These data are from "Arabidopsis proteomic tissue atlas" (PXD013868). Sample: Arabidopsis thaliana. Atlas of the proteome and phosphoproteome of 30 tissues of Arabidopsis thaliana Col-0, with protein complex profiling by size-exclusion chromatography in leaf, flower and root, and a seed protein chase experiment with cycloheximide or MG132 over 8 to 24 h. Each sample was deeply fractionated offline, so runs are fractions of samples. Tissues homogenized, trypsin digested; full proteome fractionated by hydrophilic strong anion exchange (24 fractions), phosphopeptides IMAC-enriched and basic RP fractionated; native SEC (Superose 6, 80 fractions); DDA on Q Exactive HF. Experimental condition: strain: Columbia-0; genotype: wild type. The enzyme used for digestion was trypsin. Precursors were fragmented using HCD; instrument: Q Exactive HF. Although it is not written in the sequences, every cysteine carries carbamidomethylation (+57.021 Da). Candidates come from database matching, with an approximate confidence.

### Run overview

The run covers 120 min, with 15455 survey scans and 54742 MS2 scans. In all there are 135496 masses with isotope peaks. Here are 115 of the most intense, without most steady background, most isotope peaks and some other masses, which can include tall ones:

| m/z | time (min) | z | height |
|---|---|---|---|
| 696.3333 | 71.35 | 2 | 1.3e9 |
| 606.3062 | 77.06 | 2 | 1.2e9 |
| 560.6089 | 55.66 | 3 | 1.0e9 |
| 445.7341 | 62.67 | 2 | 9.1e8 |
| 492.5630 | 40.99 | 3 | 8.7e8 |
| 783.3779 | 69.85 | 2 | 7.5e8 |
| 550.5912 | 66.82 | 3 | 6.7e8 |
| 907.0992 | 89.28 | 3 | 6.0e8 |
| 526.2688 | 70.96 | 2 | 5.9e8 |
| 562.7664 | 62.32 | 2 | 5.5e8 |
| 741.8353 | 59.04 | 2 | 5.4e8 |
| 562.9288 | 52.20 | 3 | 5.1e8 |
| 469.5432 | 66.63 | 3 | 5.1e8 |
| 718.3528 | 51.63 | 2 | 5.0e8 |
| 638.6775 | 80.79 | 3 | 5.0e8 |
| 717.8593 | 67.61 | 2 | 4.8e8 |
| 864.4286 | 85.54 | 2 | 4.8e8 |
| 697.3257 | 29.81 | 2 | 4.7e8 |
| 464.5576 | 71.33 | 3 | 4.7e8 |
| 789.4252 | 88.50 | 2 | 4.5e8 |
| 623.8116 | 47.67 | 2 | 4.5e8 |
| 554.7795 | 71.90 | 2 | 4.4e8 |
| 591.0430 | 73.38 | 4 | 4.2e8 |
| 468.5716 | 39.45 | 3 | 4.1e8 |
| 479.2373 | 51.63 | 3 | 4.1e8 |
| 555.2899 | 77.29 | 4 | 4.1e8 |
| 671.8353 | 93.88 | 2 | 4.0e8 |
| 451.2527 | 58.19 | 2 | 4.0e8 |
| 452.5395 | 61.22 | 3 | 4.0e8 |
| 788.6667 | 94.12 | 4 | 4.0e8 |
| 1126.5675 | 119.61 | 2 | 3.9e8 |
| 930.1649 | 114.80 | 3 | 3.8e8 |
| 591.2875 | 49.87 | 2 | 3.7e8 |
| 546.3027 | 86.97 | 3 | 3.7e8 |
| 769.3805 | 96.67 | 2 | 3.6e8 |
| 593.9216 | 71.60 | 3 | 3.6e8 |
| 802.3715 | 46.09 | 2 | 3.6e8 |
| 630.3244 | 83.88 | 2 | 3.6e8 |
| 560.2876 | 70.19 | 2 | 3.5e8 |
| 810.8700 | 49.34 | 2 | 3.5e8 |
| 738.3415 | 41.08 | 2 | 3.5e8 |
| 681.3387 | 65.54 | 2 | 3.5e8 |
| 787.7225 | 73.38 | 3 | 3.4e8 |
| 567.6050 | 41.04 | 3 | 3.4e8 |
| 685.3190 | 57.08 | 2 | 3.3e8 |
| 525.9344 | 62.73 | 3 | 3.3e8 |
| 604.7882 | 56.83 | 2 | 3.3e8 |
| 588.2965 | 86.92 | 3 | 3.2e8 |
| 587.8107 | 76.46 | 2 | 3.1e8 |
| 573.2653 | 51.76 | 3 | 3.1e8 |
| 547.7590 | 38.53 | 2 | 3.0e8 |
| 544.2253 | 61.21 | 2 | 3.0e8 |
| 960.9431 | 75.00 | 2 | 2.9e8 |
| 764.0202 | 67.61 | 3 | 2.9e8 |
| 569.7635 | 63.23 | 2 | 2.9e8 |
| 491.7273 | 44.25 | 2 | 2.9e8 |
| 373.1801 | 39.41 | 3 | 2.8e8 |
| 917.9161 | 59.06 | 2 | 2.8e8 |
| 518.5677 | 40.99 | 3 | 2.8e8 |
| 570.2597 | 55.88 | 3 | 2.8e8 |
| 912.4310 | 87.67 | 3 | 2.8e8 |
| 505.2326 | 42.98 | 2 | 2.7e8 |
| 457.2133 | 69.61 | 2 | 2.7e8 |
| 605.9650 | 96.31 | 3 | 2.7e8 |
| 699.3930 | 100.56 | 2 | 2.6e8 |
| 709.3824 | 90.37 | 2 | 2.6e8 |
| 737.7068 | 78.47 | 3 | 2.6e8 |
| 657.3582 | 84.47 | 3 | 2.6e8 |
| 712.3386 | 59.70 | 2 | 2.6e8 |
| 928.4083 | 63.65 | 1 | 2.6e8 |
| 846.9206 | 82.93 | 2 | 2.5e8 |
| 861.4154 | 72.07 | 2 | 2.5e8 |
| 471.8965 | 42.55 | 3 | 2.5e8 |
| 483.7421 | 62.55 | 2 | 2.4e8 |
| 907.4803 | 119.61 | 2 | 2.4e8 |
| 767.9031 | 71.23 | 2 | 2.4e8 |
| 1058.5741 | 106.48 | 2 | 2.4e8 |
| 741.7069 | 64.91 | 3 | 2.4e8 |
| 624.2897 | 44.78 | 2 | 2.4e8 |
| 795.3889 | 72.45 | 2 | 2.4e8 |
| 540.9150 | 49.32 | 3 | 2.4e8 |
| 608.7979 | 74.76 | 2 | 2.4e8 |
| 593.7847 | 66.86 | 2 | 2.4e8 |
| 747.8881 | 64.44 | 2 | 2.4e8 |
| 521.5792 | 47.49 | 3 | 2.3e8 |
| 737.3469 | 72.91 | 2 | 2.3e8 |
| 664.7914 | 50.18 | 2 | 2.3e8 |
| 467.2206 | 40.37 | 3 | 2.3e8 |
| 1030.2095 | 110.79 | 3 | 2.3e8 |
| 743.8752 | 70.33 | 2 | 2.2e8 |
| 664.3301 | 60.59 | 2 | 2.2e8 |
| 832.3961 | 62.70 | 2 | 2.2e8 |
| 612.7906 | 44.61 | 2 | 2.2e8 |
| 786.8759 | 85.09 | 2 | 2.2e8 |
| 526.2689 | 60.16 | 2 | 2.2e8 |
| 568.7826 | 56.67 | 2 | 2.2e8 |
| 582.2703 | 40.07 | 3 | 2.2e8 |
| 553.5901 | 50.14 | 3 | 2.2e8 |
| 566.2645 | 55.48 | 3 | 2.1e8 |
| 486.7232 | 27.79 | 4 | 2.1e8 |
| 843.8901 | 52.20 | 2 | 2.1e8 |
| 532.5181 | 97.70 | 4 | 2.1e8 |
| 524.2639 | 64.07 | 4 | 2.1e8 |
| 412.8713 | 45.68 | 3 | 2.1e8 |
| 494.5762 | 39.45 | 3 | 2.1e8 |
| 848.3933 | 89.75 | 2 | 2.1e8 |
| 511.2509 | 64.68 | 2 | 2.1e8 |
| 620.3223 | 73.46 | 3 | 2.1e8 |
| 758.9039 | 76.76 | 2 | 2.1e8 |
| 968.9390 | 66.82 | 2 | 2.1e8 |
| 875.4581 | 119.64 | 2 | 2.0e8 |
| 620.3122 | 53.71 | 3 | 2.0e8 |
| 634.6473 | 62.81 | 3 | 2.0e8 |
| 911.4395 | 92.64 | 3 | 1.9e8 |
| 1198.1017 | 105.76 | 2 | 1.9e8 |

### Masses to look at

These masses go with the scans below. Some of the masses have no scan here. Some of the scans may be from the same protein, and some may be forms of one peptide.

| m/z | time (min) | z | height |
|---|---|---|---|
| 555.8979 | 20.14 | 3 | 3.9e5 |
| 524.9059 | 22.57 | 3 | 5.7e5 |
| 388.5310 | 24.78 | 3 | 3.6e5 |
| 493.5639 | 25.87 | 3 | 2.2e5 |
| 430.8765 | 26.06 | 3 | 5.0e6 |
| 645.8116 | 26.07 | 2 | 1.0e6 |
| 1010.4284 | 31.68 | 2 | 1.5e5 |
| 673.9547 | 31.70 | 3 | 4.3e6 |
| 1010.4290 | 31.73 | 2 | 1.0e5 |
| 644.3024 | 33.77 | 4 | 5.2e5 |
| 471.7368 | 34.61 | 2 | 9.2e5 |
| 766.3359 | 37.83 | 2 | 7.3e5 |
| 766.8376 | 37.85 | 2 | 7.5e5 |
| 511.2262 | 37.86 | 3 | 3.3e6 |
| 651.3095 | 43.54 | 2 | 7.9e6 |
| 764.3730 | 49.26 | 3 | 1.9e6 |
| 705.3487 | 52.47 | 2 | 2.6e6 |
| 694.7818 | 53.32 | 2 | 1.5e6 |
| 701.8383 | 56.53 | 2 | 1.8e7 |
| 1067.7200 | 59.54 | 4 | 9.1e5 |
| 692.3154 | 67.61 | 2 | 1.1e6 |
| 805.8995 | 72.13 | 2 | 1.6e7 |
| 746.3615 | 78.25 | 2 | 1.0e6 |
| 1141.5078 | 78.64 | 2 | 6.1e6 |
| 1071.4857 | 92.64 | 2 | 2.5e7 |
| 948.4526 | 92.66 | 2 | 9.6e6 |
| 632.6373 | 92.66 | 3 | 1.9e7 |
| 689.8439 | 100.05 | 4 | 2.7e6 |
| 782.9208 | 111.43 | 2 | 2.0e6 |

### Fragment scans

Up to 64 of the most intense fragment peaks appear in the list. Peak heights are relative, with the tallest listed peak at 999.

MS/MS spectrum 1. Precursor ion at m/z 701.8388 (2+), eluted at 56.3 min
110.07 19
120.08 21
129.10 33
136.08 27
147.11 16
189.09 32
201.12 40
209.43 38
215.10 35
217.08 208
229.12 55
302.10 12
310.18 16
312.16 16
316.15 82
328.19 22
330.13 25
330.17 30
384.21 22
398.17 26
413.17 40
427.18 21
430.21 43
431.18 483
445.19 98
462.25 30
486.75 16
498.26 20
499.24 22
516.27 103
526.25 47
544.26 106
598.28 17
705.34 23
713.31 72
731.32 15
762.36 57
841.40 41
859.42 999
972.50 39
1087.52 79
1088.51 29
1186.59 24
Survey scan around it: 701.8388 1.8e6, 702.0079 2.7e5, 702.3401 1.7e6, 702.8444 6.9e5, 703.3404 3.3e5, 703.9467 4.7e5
Proposed peptides:
* TDVDIPGGGESLDK 99%
Source protein: Phosphoglycerate mutase-like protein 4 (At3g50520, Q9SCS3)
What each peak is: 129.10 y1-H2O; 147.11 y1; 189.09 a2; 201.12 internal SL; 215.10 internal DV; 217.08 b2; 229.12 internal DI; 312.16 internal ESL-H2O; 316.15 b3; 328.19 internal VDI; 330.13 internal DVD; 330.17 internal ESL; 398.17 internal PGGGE; 413.17 b4-H2O; 430.21 y9²⁺; 431.18 b4; 445.19 internal ESLD; 462.25 y4; 486.75 y10²⁺; 516.27 a5; 526.25 b5-H2O; 544.26 b5; 705.34 y7; 762.36 y8; 841.40 y9-H2O; 859.42 y9; 972.50 y10; 1087.52 y11; 1186.59 y12

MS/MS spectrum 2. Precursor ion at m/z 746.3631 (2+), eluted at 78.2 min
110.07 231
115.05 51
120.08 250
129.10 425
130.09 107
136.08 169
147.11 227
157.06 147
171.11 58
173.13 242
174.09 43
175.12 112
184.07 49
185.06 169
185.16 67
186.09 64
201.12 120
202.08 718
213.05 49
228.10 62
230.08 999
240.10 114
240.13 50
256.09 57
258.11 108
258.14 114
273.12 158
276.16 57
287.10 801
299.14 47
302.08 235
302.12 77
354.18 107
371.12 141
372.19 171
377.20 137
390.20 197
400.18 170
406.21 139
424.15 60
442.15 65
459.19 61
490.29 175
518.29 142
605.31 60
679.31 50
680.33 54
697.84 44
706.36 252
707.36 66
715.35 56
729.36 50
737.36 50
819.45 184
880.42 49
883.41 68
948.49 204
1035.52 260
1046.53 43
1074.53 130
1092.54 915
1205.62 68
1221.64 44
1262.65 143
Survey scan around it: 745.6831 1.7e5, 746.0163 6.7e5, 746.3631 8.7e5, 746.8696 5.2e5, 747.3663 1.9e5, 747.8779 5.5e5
Proposed peptides:
* NDGLGSEITDLTEK 99%
Source protein: Kinesin-like protein KIN-7O (KIN7O, F4J2K4)
What each peak is: 129.10 y1-H2O; 130.09 y1-NH3; 147.11 y1; 171.11 internal GL; 202.08 a2; 213.05 b2-NH3; 230.08 b2; 258.14 y2-H2O; 276.16 y2; 287.10 b3; 372.19 a4; 377.20 y3; 400.18 b4; 490.29 y4; 605.31 y5; 680.33 y13-H2O²⁺; 706.36 y6; 737.36 prec-H2O²⁺; 819.45 y7; 948.49 y8; 1035.52 y9; 1074.53 y10-H2O; 1092.54 y10; 1205.62 y11; 1262.65 y12

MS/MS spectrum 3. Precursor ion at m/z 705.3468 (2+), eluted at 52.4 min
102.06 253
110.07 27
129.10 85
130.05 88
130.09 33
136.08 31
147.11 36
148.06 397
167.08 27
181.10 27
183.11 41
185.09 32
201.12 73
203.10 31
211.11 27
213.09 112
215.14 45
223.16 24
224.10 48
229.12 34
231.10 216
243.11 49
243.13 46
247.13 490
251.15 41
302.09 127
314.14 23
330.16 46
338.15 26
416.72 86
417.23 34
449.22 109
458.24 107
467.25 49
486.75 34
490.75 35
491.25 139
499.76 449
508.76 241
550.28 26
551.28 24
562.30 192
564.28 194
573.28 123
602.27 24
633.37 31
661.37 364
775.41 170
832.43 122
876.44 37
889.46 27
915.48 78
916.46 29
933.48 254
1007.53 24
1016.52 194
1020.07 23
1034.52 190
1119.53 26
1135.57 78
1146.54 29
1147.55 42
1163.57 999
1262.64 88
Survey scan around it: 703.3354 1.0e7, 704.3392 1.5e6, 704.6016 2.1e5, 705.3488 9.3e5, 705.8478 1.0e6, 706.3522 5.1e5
Proposed peptides:
* RYEIVNGTTEVE 99%
Source protein: Nucleosome assembly protein 1;1 (NAP1;1, Q9SZI2)
What each peak is: 102.06 Imm-E; 130.05 y1-H2O; 136.08 Imm-Y; 148.06 y1; 185.09 internal TT-H2O; 203.10 internal TT; 213.09 internal TE-H2O; 215.14 internal EI-CO; 229.12 y2-H2O; 231.10 internal TE; 243.13 internal EI; 247.13 y2; 330.16 internal TEV; 416.72 b7²⁺; 449.22 b3; 458.24 b8-H2O²⁺; 467.25 b8²⁺; 508.76 b9-H2O²⁺; 562.30 b4; 573.28 b10-H2O²⁺; 633.37 a5; 661.37 b5; 775.41 b6; 832.43 b7; 915.48 b8-H2O; 916.46 b8-NH3; 933.48 b8; 1016.52 b9-H2O; 1034.52 b9; 1135.57 a10; 1146.54 b10-NH3; 1147.55 b10-NH3 13C; 1163.57 b10; 1262.64 b11

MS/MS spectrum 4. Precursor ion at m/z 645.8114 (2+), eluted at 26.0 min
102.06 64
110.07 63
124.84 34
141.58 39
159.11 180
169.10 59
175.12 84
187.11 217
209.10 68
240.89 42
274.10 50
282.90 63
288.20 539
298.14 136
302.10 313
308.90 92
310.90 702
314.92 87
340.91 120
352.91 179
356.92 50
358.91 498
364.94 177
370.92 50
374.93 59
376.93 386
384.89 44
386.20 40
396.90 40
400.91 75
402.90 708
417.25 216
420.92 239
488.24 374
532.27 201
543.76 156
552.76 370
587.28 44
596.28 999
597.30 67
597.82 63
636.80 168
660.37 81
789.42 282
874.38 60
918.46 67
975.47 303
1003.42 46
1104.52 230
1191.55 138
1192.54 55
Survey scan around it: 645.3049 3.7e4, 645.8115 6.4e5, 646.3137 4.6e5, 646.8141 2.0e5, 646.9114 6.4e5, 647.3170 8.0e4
Proposed peptides:
* VSEGEEKDELR 99%
Source protein: Transducin/WD40 repeat-like superfamily protein (At1g29320, A0A1P8AW47)
What each peak is: 102.06 Imm-E; 159.11 a2; 169.10 b2-H2O; 175.12 y1; 187.11 b2; 274.10 internal SEG; 288.20 y2; 298.14 b3-H2O; 386.20 y6-H2O²⁺; 417.25 y3; 488.24 y8²⁺; 532.27 y4; 543.76 y9-H2O²⁺; 552.76 y9²⁺; 587.28 y10-H2O²⁺; 596.28 y10²⁺; 636.80 prec-H2O²⁺; 660.37 y5; 789.42 y6; 874.38 b8; 918.46 y7; 975.47 y8; 1003.42 b9; 1104.52 y9; 1191.55 y10

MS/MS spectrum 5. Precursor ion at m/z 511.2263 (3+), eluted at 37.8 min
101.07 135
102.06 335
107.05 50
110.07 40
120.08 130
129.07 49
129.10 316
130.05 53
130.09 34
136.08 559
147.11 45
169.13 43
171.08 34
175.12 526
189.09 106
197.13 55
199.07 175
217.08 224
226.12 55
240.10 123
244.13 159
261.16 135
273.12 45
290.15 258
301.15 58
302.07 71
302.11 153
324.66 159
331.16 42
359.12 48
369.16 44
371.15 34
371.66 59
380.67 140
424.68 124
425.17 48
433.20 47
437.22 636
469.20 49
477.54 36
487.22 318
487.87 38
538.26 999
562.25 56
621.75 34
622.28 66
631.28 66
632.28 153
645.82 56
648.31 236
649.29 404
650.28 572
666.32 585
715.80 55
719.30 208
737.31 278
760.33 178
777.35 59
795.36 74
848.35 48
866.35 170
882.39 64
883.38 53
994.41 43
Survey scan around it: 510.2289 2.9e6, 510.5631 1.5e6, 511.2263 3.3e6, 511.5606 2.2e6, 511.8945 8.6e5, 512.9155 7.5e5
Proposed peptides:
* KDEGGYSEQTFDR 99%
Source protein: Protein RNA-directed DNA methylation 3 (RDM3, F4JW79)
What each peak is: 101.07 Imm-Q; 102.06 Imm-E; 120.08 Imm-F; 136.08 Imm-Y; 175.12 y1; 189.09 internal SE-CO; 199.07 internal SE-H2O; 217.08 internal SE; 226.12 b2-H2O; 244.13 b2; 273.12 y2-NH3; 290.15 y2; 324.66 y5-H2O²⁺; 359.12 internal DEGG; 369.16 b7²⁺; 424.68 b8-H2O²⁺; 425.17 b8-NH3²⁺; 437.22 y3; 469.20 b5-H2O; 487.22 b5; 538.26 y4; 622.28 a6; 632.28 b6-H2O; 648.31 y5-H2O; 649.29 y5-NH3; 650.28 b6; 666.32 y5; 719.30 b7-H2O; 737.31 b7; 777.35 y6-H2O; 795.36 y6; 848.35 b8-H2O; 866.35 b8; 882.39 y7; 994.41 b9

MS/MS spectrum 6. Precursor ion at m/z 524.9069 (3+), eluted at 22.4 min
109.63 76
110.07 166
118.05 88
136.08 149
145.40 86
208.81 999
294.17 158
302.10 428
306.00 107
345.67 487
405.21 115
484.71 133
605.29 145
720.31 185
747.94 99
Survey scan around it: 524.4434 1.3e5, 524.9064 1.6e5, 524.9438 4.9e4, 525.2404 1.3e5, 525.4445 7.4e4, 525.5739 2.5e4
Proposed peptides:
* HRPPSDYDAETER 90%
Source protein: BZIP domain class transcription factor (DUF630 and DUF632) (At1g02110, Q56W45)
What each peak is: 110.07 Imm-H; 136.08 Imm-Y; 294.17 b2; 345.67 b6²⁺; 405.21 y3; 484.71 b8²⁺; 605.29 y5; 720.31 y6

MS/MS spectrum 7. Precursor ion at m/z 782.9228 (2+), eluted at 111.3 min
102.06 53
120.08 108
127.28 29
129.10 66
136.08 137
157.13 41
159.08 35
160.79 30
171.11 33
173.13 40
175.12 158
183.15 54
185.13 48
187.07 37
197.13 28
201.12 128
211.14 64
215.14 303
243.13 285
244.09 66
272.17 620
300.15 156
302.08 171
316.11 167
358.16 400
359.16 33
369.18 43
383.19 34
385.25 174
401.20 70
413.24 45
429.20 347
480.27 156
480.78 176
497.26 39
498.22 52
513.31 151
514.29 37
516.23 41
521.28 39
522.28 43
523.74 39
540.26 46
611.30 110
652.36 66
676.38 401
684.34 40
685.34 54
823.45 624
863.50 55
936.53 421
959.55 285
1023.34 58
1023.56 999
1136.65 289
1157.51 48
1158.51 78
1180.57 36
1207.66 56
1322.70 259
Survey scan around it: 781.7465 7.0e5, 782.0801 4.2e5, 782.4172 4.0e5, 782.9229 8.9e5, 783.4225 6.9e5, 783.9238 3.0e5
Proposed peptides:
* LEDALSLFYQIPR 99%
Source protein: Pentatricopeptide repeat-containing protein At4g33990 (EMB2758, O81767)
What each peak is: 102.06 Imm-E; 120.08 Imm-F; 136.08 Imm-Y; 157.13 internal AL-CO; 159.08 internal DA-CO; 173.13 internal LS-CO; 175.12 y1; 183.15 internal IP-CO; 185.13 internal AL; 187.07 internal DA; 201.12 internal LS; 211.14 internal IP; 215.14 a2; 243.13 b2; 272.17 y2; 300.15 internal DAL; 316.11 internal EDA; 358.16 b3; 385.25 y3; 401.20 a4; 429.20 b4; 513.31 y4; 611.30 b6-H2O; 676.38 y5; 823.45 y6; 936.53 y7; 1023.56 y8; 1136.65 y9; 1322.70 y11

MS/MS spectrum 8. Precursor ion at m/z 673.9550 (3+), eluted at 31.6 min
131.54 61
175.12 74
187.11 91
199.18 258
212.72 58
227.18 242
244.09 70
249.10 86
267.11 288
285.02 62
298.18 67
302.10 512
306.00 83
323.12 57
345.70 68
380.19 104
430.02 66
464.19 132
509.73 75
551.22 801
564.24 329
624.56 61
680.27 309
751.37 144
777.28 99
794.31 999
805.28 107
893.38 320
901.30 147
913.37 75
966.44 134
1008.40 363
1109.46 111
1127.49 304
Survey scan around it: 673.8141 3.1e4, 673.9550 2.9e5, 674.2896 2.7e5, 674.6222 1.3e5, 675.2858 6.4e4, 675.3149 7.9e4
Proposed peptides:
* ILTHDGNCTDVNESCER 99%
Source protein: Prolyl 4-hydroxylase 2 (P4H2, F4JAU3)
What each peak is: 175.12 y1; 199.18 a2; 227.18 b2; 244.09 internal NE; 267.11 y4-H2O²⁺; 464.19 y3; 551.22 y4; 564.24 b10²⁺; 680.27 y5; 751.37 b7; 777.28 y6-NH3; 794.31 y6; 893.38 y7; 1008.40 y8; 1109.46 y9; 1127.49 b10

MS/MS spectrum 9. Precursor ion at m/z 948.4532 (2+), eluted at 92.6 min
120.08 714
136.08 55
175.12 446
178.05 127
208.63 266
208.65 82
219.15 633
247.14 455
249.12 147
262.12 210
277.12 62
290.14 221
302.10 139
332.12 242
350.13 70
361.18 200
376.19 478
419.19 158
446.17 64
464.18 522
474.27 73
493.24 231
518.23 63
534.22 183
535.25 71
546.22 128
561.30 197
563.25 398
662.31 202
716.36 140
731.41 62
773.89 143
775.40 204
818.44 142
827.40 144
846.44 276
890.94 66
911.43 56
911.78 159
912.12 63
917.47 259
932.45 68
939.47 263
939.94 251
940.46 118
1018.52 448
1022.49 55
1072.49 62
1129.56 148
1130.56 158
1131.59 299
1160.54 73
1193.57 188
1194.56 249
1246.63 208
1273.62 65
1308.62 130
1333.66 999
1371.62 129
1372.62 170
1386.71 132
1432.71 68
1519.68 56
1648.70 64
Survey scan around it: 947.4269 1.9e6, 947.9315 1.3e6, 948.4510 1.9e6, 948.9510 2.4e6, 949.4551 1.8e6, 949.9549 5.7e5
Proposed peptides:
* DSFNVSDLTAALKDEDR 99%
Source protein: Nucleosome assembly protein 1;1 (NAP1;1, Q9SZI2)
What each peak is: 120.08 Imm-F; 175.12 y1; 262.12 internal FN; 290.14 y2; 332.12 b3-H2O; 350.13 b3; 419.19 y3; 446.17 b4-H2O; 464.18 b4; 534.22 y4; 535.25 a5; 546.22 b5-NH3; 563.25 b5; 662.31 y5; 773.89 y14²⁺; 775.40 y6; 846.44 y7; 890.94 y16²⁺; 917.47 y8; 939.94 prec-NH3²⁺; 1018.52 y9; 1131.59 y10; 1246.63 y11; 1333.66 y12; 1432.71 y13

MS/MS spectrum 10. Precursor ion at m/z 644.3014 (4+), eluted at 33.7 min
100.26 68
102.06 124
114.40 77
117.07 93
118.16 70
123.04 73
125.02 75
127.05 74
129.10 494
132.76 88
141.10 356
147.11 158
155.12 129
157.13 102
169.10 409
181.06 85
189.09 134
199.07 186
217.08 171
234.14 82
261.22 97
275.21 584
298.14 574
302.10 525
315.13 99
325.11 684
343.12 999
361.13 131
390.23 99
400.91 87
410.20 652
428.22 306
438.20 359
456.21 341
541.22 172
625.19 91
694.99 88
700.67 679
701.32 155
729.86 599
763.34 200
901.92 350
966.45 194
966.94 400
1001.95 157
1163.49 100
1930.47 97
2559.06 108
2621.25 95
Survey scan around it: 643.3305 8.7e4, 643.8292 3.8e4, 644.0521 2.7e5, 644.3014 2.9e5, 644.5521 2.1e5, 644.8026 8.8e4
Proposed peptides:
* ESGSIPAEGGETPAKENGVEDEDKK picked at isotope +1 90%
Source protein: Surfeit locus protein 2 (SURF2) (At5g14440, A0A178U9Q1)
What each peak is: 102.06 a1; 129.10 y1-H2O; 141.10 internal PA-CO; 147.11 y1; 169.10 internal PA; 189.09 a2; 199.07 b2-H2O; 217.08 b2; 275.21 y2; 298.14 internal PAE; 315.13 internal AEGG; 343.12 b4-H2O; 361.13 b4; 390.23 y3; 456.21 b5-H2O; 541.22 internal PAEGGE; 700.67 y20³⁺; 729.86 y13²⁺; 763.34 y6; 901.92 y17²⁺; 966.45 y18²⁺; 966.94 y18²⁺ 13C; 1001.95 y19²⁺

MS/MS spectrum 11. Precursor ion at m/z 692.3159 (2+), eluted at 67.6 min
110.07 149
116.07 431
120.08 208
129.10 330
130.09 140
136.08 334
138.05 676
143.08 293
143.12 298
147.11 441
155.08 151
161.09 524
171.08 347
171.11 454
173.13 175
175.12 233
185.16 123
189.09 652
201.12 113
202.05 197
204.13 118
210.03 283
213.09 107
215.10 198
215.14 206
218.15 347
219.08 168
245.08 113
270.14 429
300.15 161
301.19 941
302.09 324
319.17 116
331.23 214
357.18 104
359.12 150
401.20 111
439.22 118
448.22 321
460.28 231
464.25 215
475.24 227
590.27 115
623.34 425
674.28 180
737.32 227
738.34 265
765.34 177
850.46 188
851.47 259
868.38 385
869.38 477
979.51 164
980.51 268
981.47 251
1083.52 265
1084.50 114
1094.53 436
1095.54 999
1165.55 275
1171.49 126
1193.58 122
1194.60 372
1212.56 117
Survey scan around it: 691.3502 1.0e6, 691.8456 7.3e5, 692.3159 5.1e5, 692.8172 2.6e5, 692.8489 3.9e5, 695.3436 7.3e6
Proposed peptides:
* AM[+15.9949]GTEIDWYPGK 90%
Source protein: Nucleosome assembly protein 1;1 (NAP1;1, Q9SZI2)
What each peak is: 129.10 y1-H2O; 130.09 y1-NH3; 136.08 Imm-Y; 147.11 y1; 155.08 b2-CH4SO; 204.13 y2; 219.08 b2; 301.19 y3; 464.25 y4; 1165.55 y10
Looks chimeric with: VAETLMFDYHR, 2+, precursor 691.34. Ions: 171.11 b2; 175.12 y1; 300.15 b3; 475.24 y3; 590.27 y4; 868.38 y6

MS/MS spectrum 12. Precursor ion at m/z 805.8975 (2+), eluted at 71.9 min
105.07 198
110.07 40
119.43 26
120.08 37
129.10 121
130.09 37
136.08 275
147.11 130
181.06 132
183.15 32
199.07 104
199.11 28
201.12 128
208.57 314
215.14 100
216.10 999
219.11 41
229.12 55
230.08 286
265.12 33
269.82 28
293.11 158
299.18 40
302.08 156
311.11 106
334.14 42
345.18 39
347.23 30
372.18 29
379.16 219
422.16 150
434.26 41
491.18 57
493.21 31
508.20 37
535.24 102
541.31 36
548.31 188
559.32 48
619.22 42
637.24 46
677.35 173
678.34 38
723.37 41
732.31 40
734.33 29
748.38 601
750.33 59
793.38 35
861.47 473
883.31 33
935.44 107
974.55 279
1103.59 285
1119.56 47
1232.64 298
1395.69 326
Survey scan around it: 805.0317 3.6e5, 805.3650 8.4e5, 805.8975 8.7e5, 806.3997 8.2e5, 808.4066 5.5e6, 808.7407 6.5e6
Proposed peptides:
* SQYEELLAENSSLK 99%
Source protein: bZIP transcription factor 68 (BZIP68, Q84LG2)
What each peak is: 129.10 y1-H2O; 130.09 y1-NH3; 136.08 Imm-Y; 147.11 y1; 199.07 b2-NH3; 201.12 internal SL; 216.10 b2; 265.12 internal YE-CO; 293.11 internal YE; 347.23 y3; 372.18 internal EEL; 379.16 b3; 422.16 internal YEE; 434.26 y4; 491.18 b4-NH3; 508.20 b4; 535.24 internal YEEL; 637.24 b5; 677.35 y6; 732.31 b6-H2O; 748.38 y7; 750.33 b6; 861.47 y8; 974.55 y9; 1103.59 y10; 1232.64 y11; 1395.69 y12

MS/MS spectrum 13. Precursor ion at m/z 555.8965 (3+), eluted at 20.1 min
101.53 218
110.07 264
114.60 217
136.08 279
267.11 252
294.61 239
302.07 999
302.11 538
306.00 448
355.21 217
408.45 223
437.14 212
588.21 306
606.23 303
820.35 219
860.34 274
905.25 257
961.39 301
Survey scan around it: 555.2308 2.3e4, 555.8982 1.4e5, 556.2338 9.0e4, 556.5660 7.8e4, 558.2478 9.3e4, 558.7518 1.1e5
Proposed peptides:
* EHSDHVTTSSDCYK 90%
Source protein: BZIP domain class transcription factor (DUF630 and DUF632) (At1g02110, Q56W45)
What each peak is: 110.07 Imm-H; 136.08 Imm-Y; 267.11 b2; 294.61 b5-H2O²⁺; 588.21 b5-H2O; 606.23 b5; 860.34 y7; 961.39 y8

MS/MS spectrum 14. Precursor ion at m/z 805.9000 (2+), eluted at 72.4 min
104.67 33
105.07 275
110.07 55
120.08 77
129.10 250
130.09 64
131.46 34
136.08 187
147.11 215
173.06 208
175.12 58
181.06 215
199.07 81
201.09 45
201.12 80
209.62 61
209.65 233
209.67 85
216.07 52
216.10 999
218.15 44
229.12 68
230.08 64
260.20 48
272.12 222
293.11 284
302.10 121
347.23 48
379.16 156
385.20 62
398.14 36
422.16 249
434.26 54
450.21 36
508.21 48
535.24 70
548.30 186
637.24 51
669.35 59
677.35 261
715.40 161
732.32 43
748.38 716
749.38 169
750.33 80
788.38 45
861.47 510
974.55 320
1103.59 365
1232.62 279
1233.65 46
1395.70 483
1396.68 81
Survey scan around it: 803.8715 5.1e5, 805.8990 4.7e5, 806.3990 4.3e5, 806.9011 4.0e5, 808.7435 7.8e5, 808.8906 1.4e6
The same precursor as scan 12. Recurring here: that scan's y4, y6, y7, y8, y9, y10, y11 and y12.
Proposed peptides:
* SQYEELLAENSSLK 99%
Source protein: bZIP transcription factor 68 (BZIP68, Q84LG2)
What each peak is: 129.10 y1-H2O; 130.09 y1-NH3; 136.08 Imm-Y; 147.11 y1; 199.07 b2-NH3; 201.09 internal AE; 201.12 internal SL; 216.10 b2; 260.20 y2; 293.11 internal YE; 347.23 y3; 379.16 b3; 422.16 internal YEE; 434.26 y4; 508.21 b4; 535.24 internal YEEL; 548.30 y5; 637.24 b5; 677.35 y6; 732.32 b6-H2O; 748.38 y7; 750.33 b6; 861.47 y8; 974.55 y9; 1103.59 y10; 1232.62 y11; 1395.70 y12

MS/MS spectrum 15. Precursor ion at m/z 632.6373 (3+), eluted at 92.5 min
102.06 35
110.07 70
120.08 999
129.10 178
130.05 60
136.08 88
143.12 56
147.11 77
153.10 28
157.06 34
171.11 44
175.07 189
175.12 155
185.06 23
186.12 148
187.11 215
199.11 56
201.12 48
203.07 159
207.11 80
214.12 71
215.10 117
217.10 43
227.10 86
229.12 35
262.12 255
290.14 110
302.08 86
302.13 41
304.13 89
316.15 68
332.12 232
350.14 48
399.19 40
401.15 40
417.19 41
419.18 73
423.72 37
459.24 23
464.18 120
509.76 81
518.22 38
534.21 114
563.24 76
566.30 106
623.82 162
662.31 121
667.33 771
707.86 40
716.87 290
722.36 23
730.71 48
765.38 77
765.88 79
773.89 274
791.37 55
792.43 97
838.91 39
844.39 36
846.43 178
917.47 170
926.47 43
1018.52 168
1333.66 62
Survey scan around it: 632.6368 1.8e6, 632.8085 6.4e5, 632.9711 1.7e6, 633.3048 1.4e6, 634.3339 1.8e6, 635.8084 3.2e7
The same neutral mass as scan 9, at another charge and at about the same time. The peaks in common include scan 9's y3, y4, y5, y7, y8, y9, y12 and y14²⁺.
Proposed peptides:
* DSFNVSDLTAALKDEDR 99%
Source protein: Nucleosome assembly protein 1;1 (NAP1;1, Q9SZI2)
What each peak is: 102.06 Imm-E; 120.08 Imm-F; 175.07 a2; 175.12 y1; 185.06 b2-H2O; 186.12 internal NV-CO; 187.11 internal VS; 201.12 internal DL-CO; 203.07 b2; 214.12 internal NV; 229.12 internal DL; 262.12 internal FN; 290.14 y2; 302.13 internal VSD; 316.15 internal SDL; 332.12 b3-H2O; 350.14 b3; 417.19 internal SDLT; 419.18 y3; 423.72 y7²⁺; 459.24 y8²⁺; 464.18 b4; 509.76 y9²⁺; 534.21 y4; 563.24 b5; 566.30 y10²⁺; 623.82 y11²⁺; 662.31 y5; 667.33 y12²⁺; 707.86 y13-H2O²⁺; 716.87 y13²⁺; 765.38 y14-NH3²⁺; 765.88 y14-NH3²⁺ 13C; 773.89 y14²⁺; 838.91 y15-NH3²⁺; 846.43 y7; 917.47 y8; 1018.52 y9; 1333.66 y12

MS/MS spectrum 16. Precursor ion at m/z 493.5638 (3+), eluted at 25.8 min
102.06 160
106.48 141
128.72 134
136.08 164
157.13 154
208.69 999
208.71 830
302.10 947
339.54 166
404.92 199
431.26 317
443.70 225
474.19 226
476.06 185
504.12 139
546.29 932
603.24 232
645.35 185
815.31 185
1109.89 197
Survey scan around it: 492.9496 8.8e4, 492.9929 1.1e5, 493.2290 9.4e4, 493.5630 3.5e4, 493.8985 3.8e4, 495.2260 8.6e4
Proposed peptides:
* SRDDEETVDGQVK picked at isotope +1 90%
Source protein: Hydroxyproline O-galactosyltransferase GALT6 (GALT6, Q9LV16)
What each peak is: 102.06 Imm-E; 431.26 y4; 474.19 b4; 546.29 y5; 603.24 b5; 815.31 b7-H2O

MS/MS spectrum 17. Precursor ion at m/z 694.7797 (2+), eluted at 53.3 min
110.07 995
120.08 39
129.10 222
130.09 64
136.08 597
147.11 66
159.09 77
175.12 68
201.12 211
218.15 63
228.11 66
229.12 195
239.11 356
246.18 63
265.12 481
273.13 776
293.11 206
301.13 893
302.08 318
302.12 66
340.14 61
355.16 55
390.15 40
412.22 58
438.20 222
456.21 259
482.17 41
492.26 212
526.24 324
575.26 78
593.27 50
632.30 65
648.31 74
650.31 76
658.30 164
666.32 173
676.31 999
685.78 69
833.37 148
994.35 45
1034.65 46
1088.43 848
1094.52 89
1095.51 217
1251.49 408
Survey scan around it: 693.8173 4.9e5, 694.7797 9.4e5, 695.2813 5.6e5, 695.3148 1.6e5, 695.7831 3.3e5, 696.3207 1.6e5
Proposed peptides:
* HYGCMVDMYGR 99%
Source protein: Pentatricopeptide repeat-containing protein At4g33990 (EMB2758, O81767)
What each peak is: 110.07 Imm-H; 136.08 Imm-Y; 175.12 y1; 273.13 a2; 301.13 b2; 340.14 b3-H2O; 526.24 y4; 685.78 prec-H2O²⁺; 994.35 b8; 1088.43 y9; 1251.49 y10

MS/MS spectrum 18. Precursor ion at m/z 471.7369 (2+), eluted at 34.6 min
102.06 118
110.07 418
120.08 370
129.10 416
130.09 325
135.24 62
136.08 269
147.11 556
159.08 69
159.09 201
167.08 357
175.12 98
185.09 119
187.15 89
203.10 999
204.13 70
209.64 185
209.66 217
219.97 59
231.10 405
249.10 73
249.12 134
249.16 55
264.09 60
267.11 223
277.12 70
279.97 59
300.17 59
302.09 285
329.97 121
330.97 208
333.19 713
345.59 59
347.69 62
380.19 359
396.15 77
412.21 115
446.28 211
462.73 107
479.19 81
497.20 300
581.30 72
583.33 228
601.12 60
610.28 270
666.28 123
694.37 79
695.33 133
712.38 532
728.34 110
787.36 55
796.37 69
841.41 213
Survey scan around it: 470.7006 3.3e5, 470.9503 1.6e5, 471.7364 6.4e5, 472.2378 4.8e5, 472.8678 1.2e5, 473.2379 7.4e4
Proposed peptides:
* TEEHIWK 99%
Source protein: Surfeit locus protein 2 (SURF2) (At5g14440, A0A178U9Q1)
What each peak is: 102.06 Imm-E; 110.07 Imm-H; 129.10 y1-H2O; 130.09 y1-NH3; 147.11 y1; 159.09 Imm-W; 203.10 a2; 231.10 b2; 249.10 internal EH-H2O; 267.11 internal EH; 300.17 internal IW; 333.19 y2; 347.69 y5-H2O²⁺; 380.19 internal EHI; 396.15 internal EEH; 412.21 y6-H2O²⁺; 446.28 y3; 462.73 prec-H2O²⁺; 479.19 b4-H2O; 497.20 b4; 583.33 y4; 610.28 b5; 694.37 y5-H2O; 712.38 y5; 796.37 b6; 841.41 y6

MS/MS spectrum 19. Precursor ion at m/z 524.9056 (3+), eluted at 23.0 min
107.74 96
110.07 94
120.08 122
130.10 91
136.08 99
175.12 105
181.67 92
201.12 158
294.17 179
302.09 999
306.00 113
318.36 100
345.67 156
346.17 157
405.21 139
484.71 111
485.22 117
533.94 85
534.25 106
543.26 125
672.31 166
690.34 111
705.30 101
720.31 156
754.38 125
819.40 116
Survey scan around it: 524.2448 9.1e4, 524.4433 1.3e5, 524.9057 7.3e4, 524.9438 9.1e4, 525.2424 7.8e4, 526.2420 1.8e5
Same precursor as scan 6. The peaks in common include scan 6's b2, b6²⁺, b8²⁺, y3 and y6.
Proposed peptides:
* HRPPSDYDAETER 99%
Source protein: BZIP domain class transcription factor (DUF630 and DUF632) (At1g02110, Q56W45)
What each peak is: 110.07 Imm-H; 136.08 Imm-Y; 175.12 y1; 294.17 b2; 345.67 b6²⁺; 405.21 y3; 484.71 b8²⁺; 485.22 b8²⁺ 13C; 534.25 y4; 672.31 b6-H2O; 690.34 b6; 720.31 y6

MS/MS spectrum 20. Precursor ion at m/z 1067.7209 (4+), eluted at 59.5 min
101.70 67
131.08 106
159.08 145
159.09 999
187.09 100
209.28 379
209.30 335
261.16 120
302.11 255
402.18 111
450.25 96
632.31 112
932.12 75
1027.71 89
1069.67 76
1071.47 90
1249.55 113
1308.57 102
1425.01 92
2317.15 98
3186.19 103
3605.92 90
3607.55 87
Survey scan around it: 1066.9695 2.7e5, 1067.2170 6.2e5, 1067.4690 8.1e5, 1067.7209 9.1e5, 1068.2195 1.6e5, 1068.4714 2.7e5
Proposed peptides:
* SAWGTSNDQVNTDNNNDSWNKKPNNDVGTSGEADNAWGGK picked at isotope +3 45%
Source protein: Protein RNA-directed DNA methylation 3 (RDM3, F4JW79), if the peptide is right
What each peak is: 131.08 y3²⁺; 159.08 b2; 159.09 Imm-W; 261.16 y3; 402.18 b4; 632.31 y6; 1249.55 y13

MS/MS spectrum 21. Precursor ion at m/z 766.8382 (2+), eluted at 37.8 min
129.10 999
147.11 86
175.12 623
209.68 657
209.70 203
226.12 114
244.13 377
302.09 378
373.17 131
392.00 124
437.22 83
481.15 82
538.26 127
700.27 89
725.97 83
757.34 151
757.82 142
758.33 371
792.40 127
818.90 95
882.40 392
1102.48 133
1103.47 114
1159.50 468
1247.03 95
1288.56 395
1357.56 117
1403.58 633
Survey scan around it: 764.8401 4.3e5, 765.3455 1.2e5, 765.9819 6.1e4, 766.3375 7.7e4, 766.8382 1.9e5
Proposed peptides:
* KDEGGYSEQTFDR picked at isotope +1 99%
Source protein: Protein RNA-directed DNA methylation 3 (RDM3, F4JW79)
What each peak is: 175.12 y1; 226.12 b2-H2O; 244.13 b2; 373.17 b3; 437.22 y3; 538.26 y4; 757.34 prec-H2O²⁺; 757.82 prec-NH3²⁺; 758.33 prec-NH3²⁺ 13C; 882.40 y7; 1102.48 y9; 1159.50 y10; 1288.56 y11; 1357.56 b12; 1403.58 y12

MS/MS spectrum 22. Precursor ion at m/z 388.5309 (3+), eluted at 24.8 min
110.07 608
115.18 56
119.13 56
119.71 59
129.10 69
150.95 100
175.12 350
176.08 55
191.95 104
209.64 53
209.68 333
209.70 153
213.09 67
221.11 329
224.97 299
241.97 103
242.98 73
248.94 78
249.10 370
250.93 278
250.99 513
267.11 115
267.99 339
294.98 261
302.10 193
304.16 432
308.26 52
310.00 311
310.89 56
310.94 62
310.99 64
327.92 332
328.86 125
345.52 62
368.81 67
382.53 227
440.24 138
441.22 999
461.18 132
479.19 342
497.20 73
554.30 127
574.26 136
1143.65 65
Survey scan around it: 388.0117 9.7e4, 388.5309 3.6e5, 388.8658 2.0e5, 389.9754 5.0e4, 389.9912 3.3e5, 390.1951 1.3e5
Proposed peptides:
* EHETLIHER 99%
Source protein: Trihelix transcription factor GT-2 (GT-2, Q39117)
What each peak is: 110.07 Imm-H; 175.12 y1; 221.11 y3²⁺; 249.10 b4²⁺; 267.11 b2; 304.16 y2; 345.52 y8³⁺; 382.53 prec-H2O³⁺; 440.24 y7-H2O²⁺; 441.22 y3; 479.19 b4-H2O; 497.20 b4; 554.30 y4

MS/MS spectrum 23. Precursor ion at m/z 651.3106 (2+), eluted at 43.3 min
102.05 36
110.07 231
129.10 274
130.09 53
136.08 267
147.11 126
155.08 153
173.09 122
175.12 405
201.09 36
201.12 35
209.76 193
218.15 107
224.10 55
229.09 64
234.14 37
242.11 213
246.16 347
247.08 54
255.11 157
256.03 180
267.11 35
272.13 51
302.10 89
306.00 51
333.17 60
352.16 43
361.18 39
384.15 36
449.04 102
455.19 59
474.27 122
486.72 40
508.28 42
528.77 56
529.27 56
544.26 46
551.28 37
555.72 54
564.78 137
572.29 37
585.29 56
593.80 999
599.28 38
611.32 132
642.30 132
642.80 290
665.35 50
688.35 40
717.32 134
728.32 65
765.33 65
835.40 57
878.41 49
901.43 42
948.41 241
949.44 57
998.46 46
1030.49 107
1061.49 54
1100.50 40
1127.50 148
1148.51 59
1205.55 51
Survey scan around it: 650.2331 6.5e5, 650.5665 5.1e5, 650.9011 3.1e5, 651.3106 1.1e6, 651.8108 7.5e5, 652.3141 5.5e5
Proposed peptides:
* DREAISYYER 99%
Source protein: Anaphase-promoting complex subunit 6 (APC6, B3DNN5)
What each peak is: 102.05 Imm-E; 136.08 Imm-Y; 173.09 internal EA-CO; 175.12 y1; 201.09 internal EA; 201.12 internal IS; 255.11 b2-NH3; 272.13 b2; 384.15 b3-NH3; 455.19 b4-NH3; 585.29 b5; 593.80 y9²⁺; 642.30 prec-H2O²⁺; 642.80 prec-NH3²⁺; 717.32 y5; 835.40 b7; 901.43 y7; 998.46 b8; 1030.49 y8; 1127.50 b9

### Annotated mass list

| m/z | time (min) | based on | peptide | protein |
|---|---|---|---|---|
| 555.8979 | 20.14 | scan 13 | EHSDHVTTSSDCYK | BZIP domain class transcription factor (DUF630 and DUF632) (Q56W45) |
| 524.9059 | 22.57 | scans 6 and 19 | HRPPSDYDAETER | BZIP domain class transcription factor (DUF630 and DUF632) (Q56W45) |
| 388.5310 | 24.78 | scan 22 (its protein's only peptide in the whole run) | EHETLIHER | GT-2 (rests on one peptide) |
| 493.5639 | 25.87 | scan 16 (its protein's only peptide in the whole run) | SRDDEETVDGQVK picked at isotope +1 | GALT6 (rests on one peptide) |
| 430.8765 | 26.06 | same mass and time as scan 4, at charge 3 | VSEGEEKDELR | Transducin/WD40 repeat-like superfamily protein (A0A1P8AW47) |
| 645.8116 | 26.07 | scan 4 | VSEGEEKDELR | Transducin/WD40 repeat-like superfamily protein (A0A1P8AW47) |
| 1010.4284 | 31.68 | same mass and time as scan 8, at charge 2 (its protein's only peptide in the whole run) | ILTHDGNCTDVNESCER | P4H2 (rests on one peptide) |
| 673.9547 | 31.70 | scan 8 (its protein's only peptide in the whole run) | ILTHDGNCTDVNESCER | P4H2 (rests on one peptide) |
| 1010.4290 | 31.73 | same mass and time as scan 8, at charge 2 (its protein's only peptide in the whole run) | ILTHDGNCTDVNESCER | P4H2 (rests on one peptide) |
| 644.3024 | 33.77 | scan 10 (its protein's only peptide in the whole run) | ESGSIPAEGGETPAKENGVEDEDKK picked at isotope +1 | Surfeit locus protein 2 (SURF2) (A0A178U9Q1) (rests on one peptide) |
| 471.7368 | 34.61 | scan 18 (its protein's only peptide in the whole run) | TEEHIWK | Surfeit locus protein 2 (SURF2) (A0A178U9Q1) (rests on one peptide) |
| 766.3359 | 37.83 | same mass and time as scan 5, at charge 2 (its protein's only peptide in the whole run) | KDEGGYSEQTFDR | RDM3 (rests on one peptide) |
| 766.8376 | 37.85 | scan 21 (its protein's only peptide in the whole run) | KDEGGYSEQTFDR picked at isotope +1 | RDM3 (rests on one peptide) |
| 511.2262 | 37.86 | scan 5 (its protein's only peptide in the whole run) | KDEGGYSEQTFDR | RDM3 (rests on one peptide) |
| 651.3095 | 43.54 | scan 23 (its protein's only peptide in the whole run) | DREAISYYER | APC6 (rests on one peptide) |
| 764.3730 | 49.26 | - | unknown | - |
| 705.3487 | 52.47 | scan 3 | RYEIVNGTTEVE | NAP1;1 |
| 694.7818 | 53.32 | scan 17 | HYGCMVDMYGR | EMB2758 |
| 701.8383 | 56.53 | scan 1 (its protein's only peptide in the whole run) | TDVDIPGGGESLDK | At3g50520 (rests on one peptide) |
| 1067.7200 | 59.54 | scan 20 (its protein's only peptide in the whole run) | SAWGTSNDQVNTDNNNDSWNKKPNNDVGTSGEADNAWGGK picked at isotope +3 (only a guess) | RDM3, if the peptide is right (rests on one peptide) |
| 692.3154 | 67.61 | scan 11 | AM[+15.9949]GTEIDWYPGK | NAP1;1 |
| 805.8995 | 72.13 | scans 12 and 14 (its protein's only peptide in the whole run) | SQYEELLAENSSLK | BZIP68 (rests on one peptide) |
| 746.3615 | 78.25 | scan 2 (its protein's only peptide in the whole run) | NDGLGSEITDLTEK | KIN7O (rests on one peptide) |
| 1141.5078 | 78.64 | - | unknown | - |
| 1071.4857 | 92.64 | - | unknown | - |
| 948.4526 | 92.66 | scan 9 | DSFNVSDLTAALKDEDR | NAP1;1 |
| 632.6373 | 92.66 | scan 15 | DSFNVSDLTAALKDEDR | NAP1;1 |
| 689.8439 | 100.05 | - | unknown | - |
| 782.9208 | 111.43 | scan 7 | LEDALSLFYQIPR | EMB2758 |

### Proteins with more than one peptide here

- Scans 3, 9, 11 and 15: 3 peptides of Nucleosome assembly protein 1;1 (NAP1;1, Q9SZI2). These scans cover residues 6-22, 94-105 and 204-215 of its 372 residues.
- Scans 6, 13 and 19: 2 peptides of BZIP domain class transcription factor (DUF630 and DUF632) (At1g02110, Q56W45). These scans cover residues 172-184 and 249-262 of its 703 residues.
- Scans 7 and 17: 2 peptides of Pentatricopeptide repeat-containing protein At4g33990 (EMB2758, O81767). These scans cover residues 502-514 and 590-600 of its 823 residues.
- Scans 10 and 18: 2 peptides of Surfeit locus protein 2 (SURF2) (At5g14440, A0A178U9Q1). These scans cover residues 95-101 and 120-144 of its 292 residues.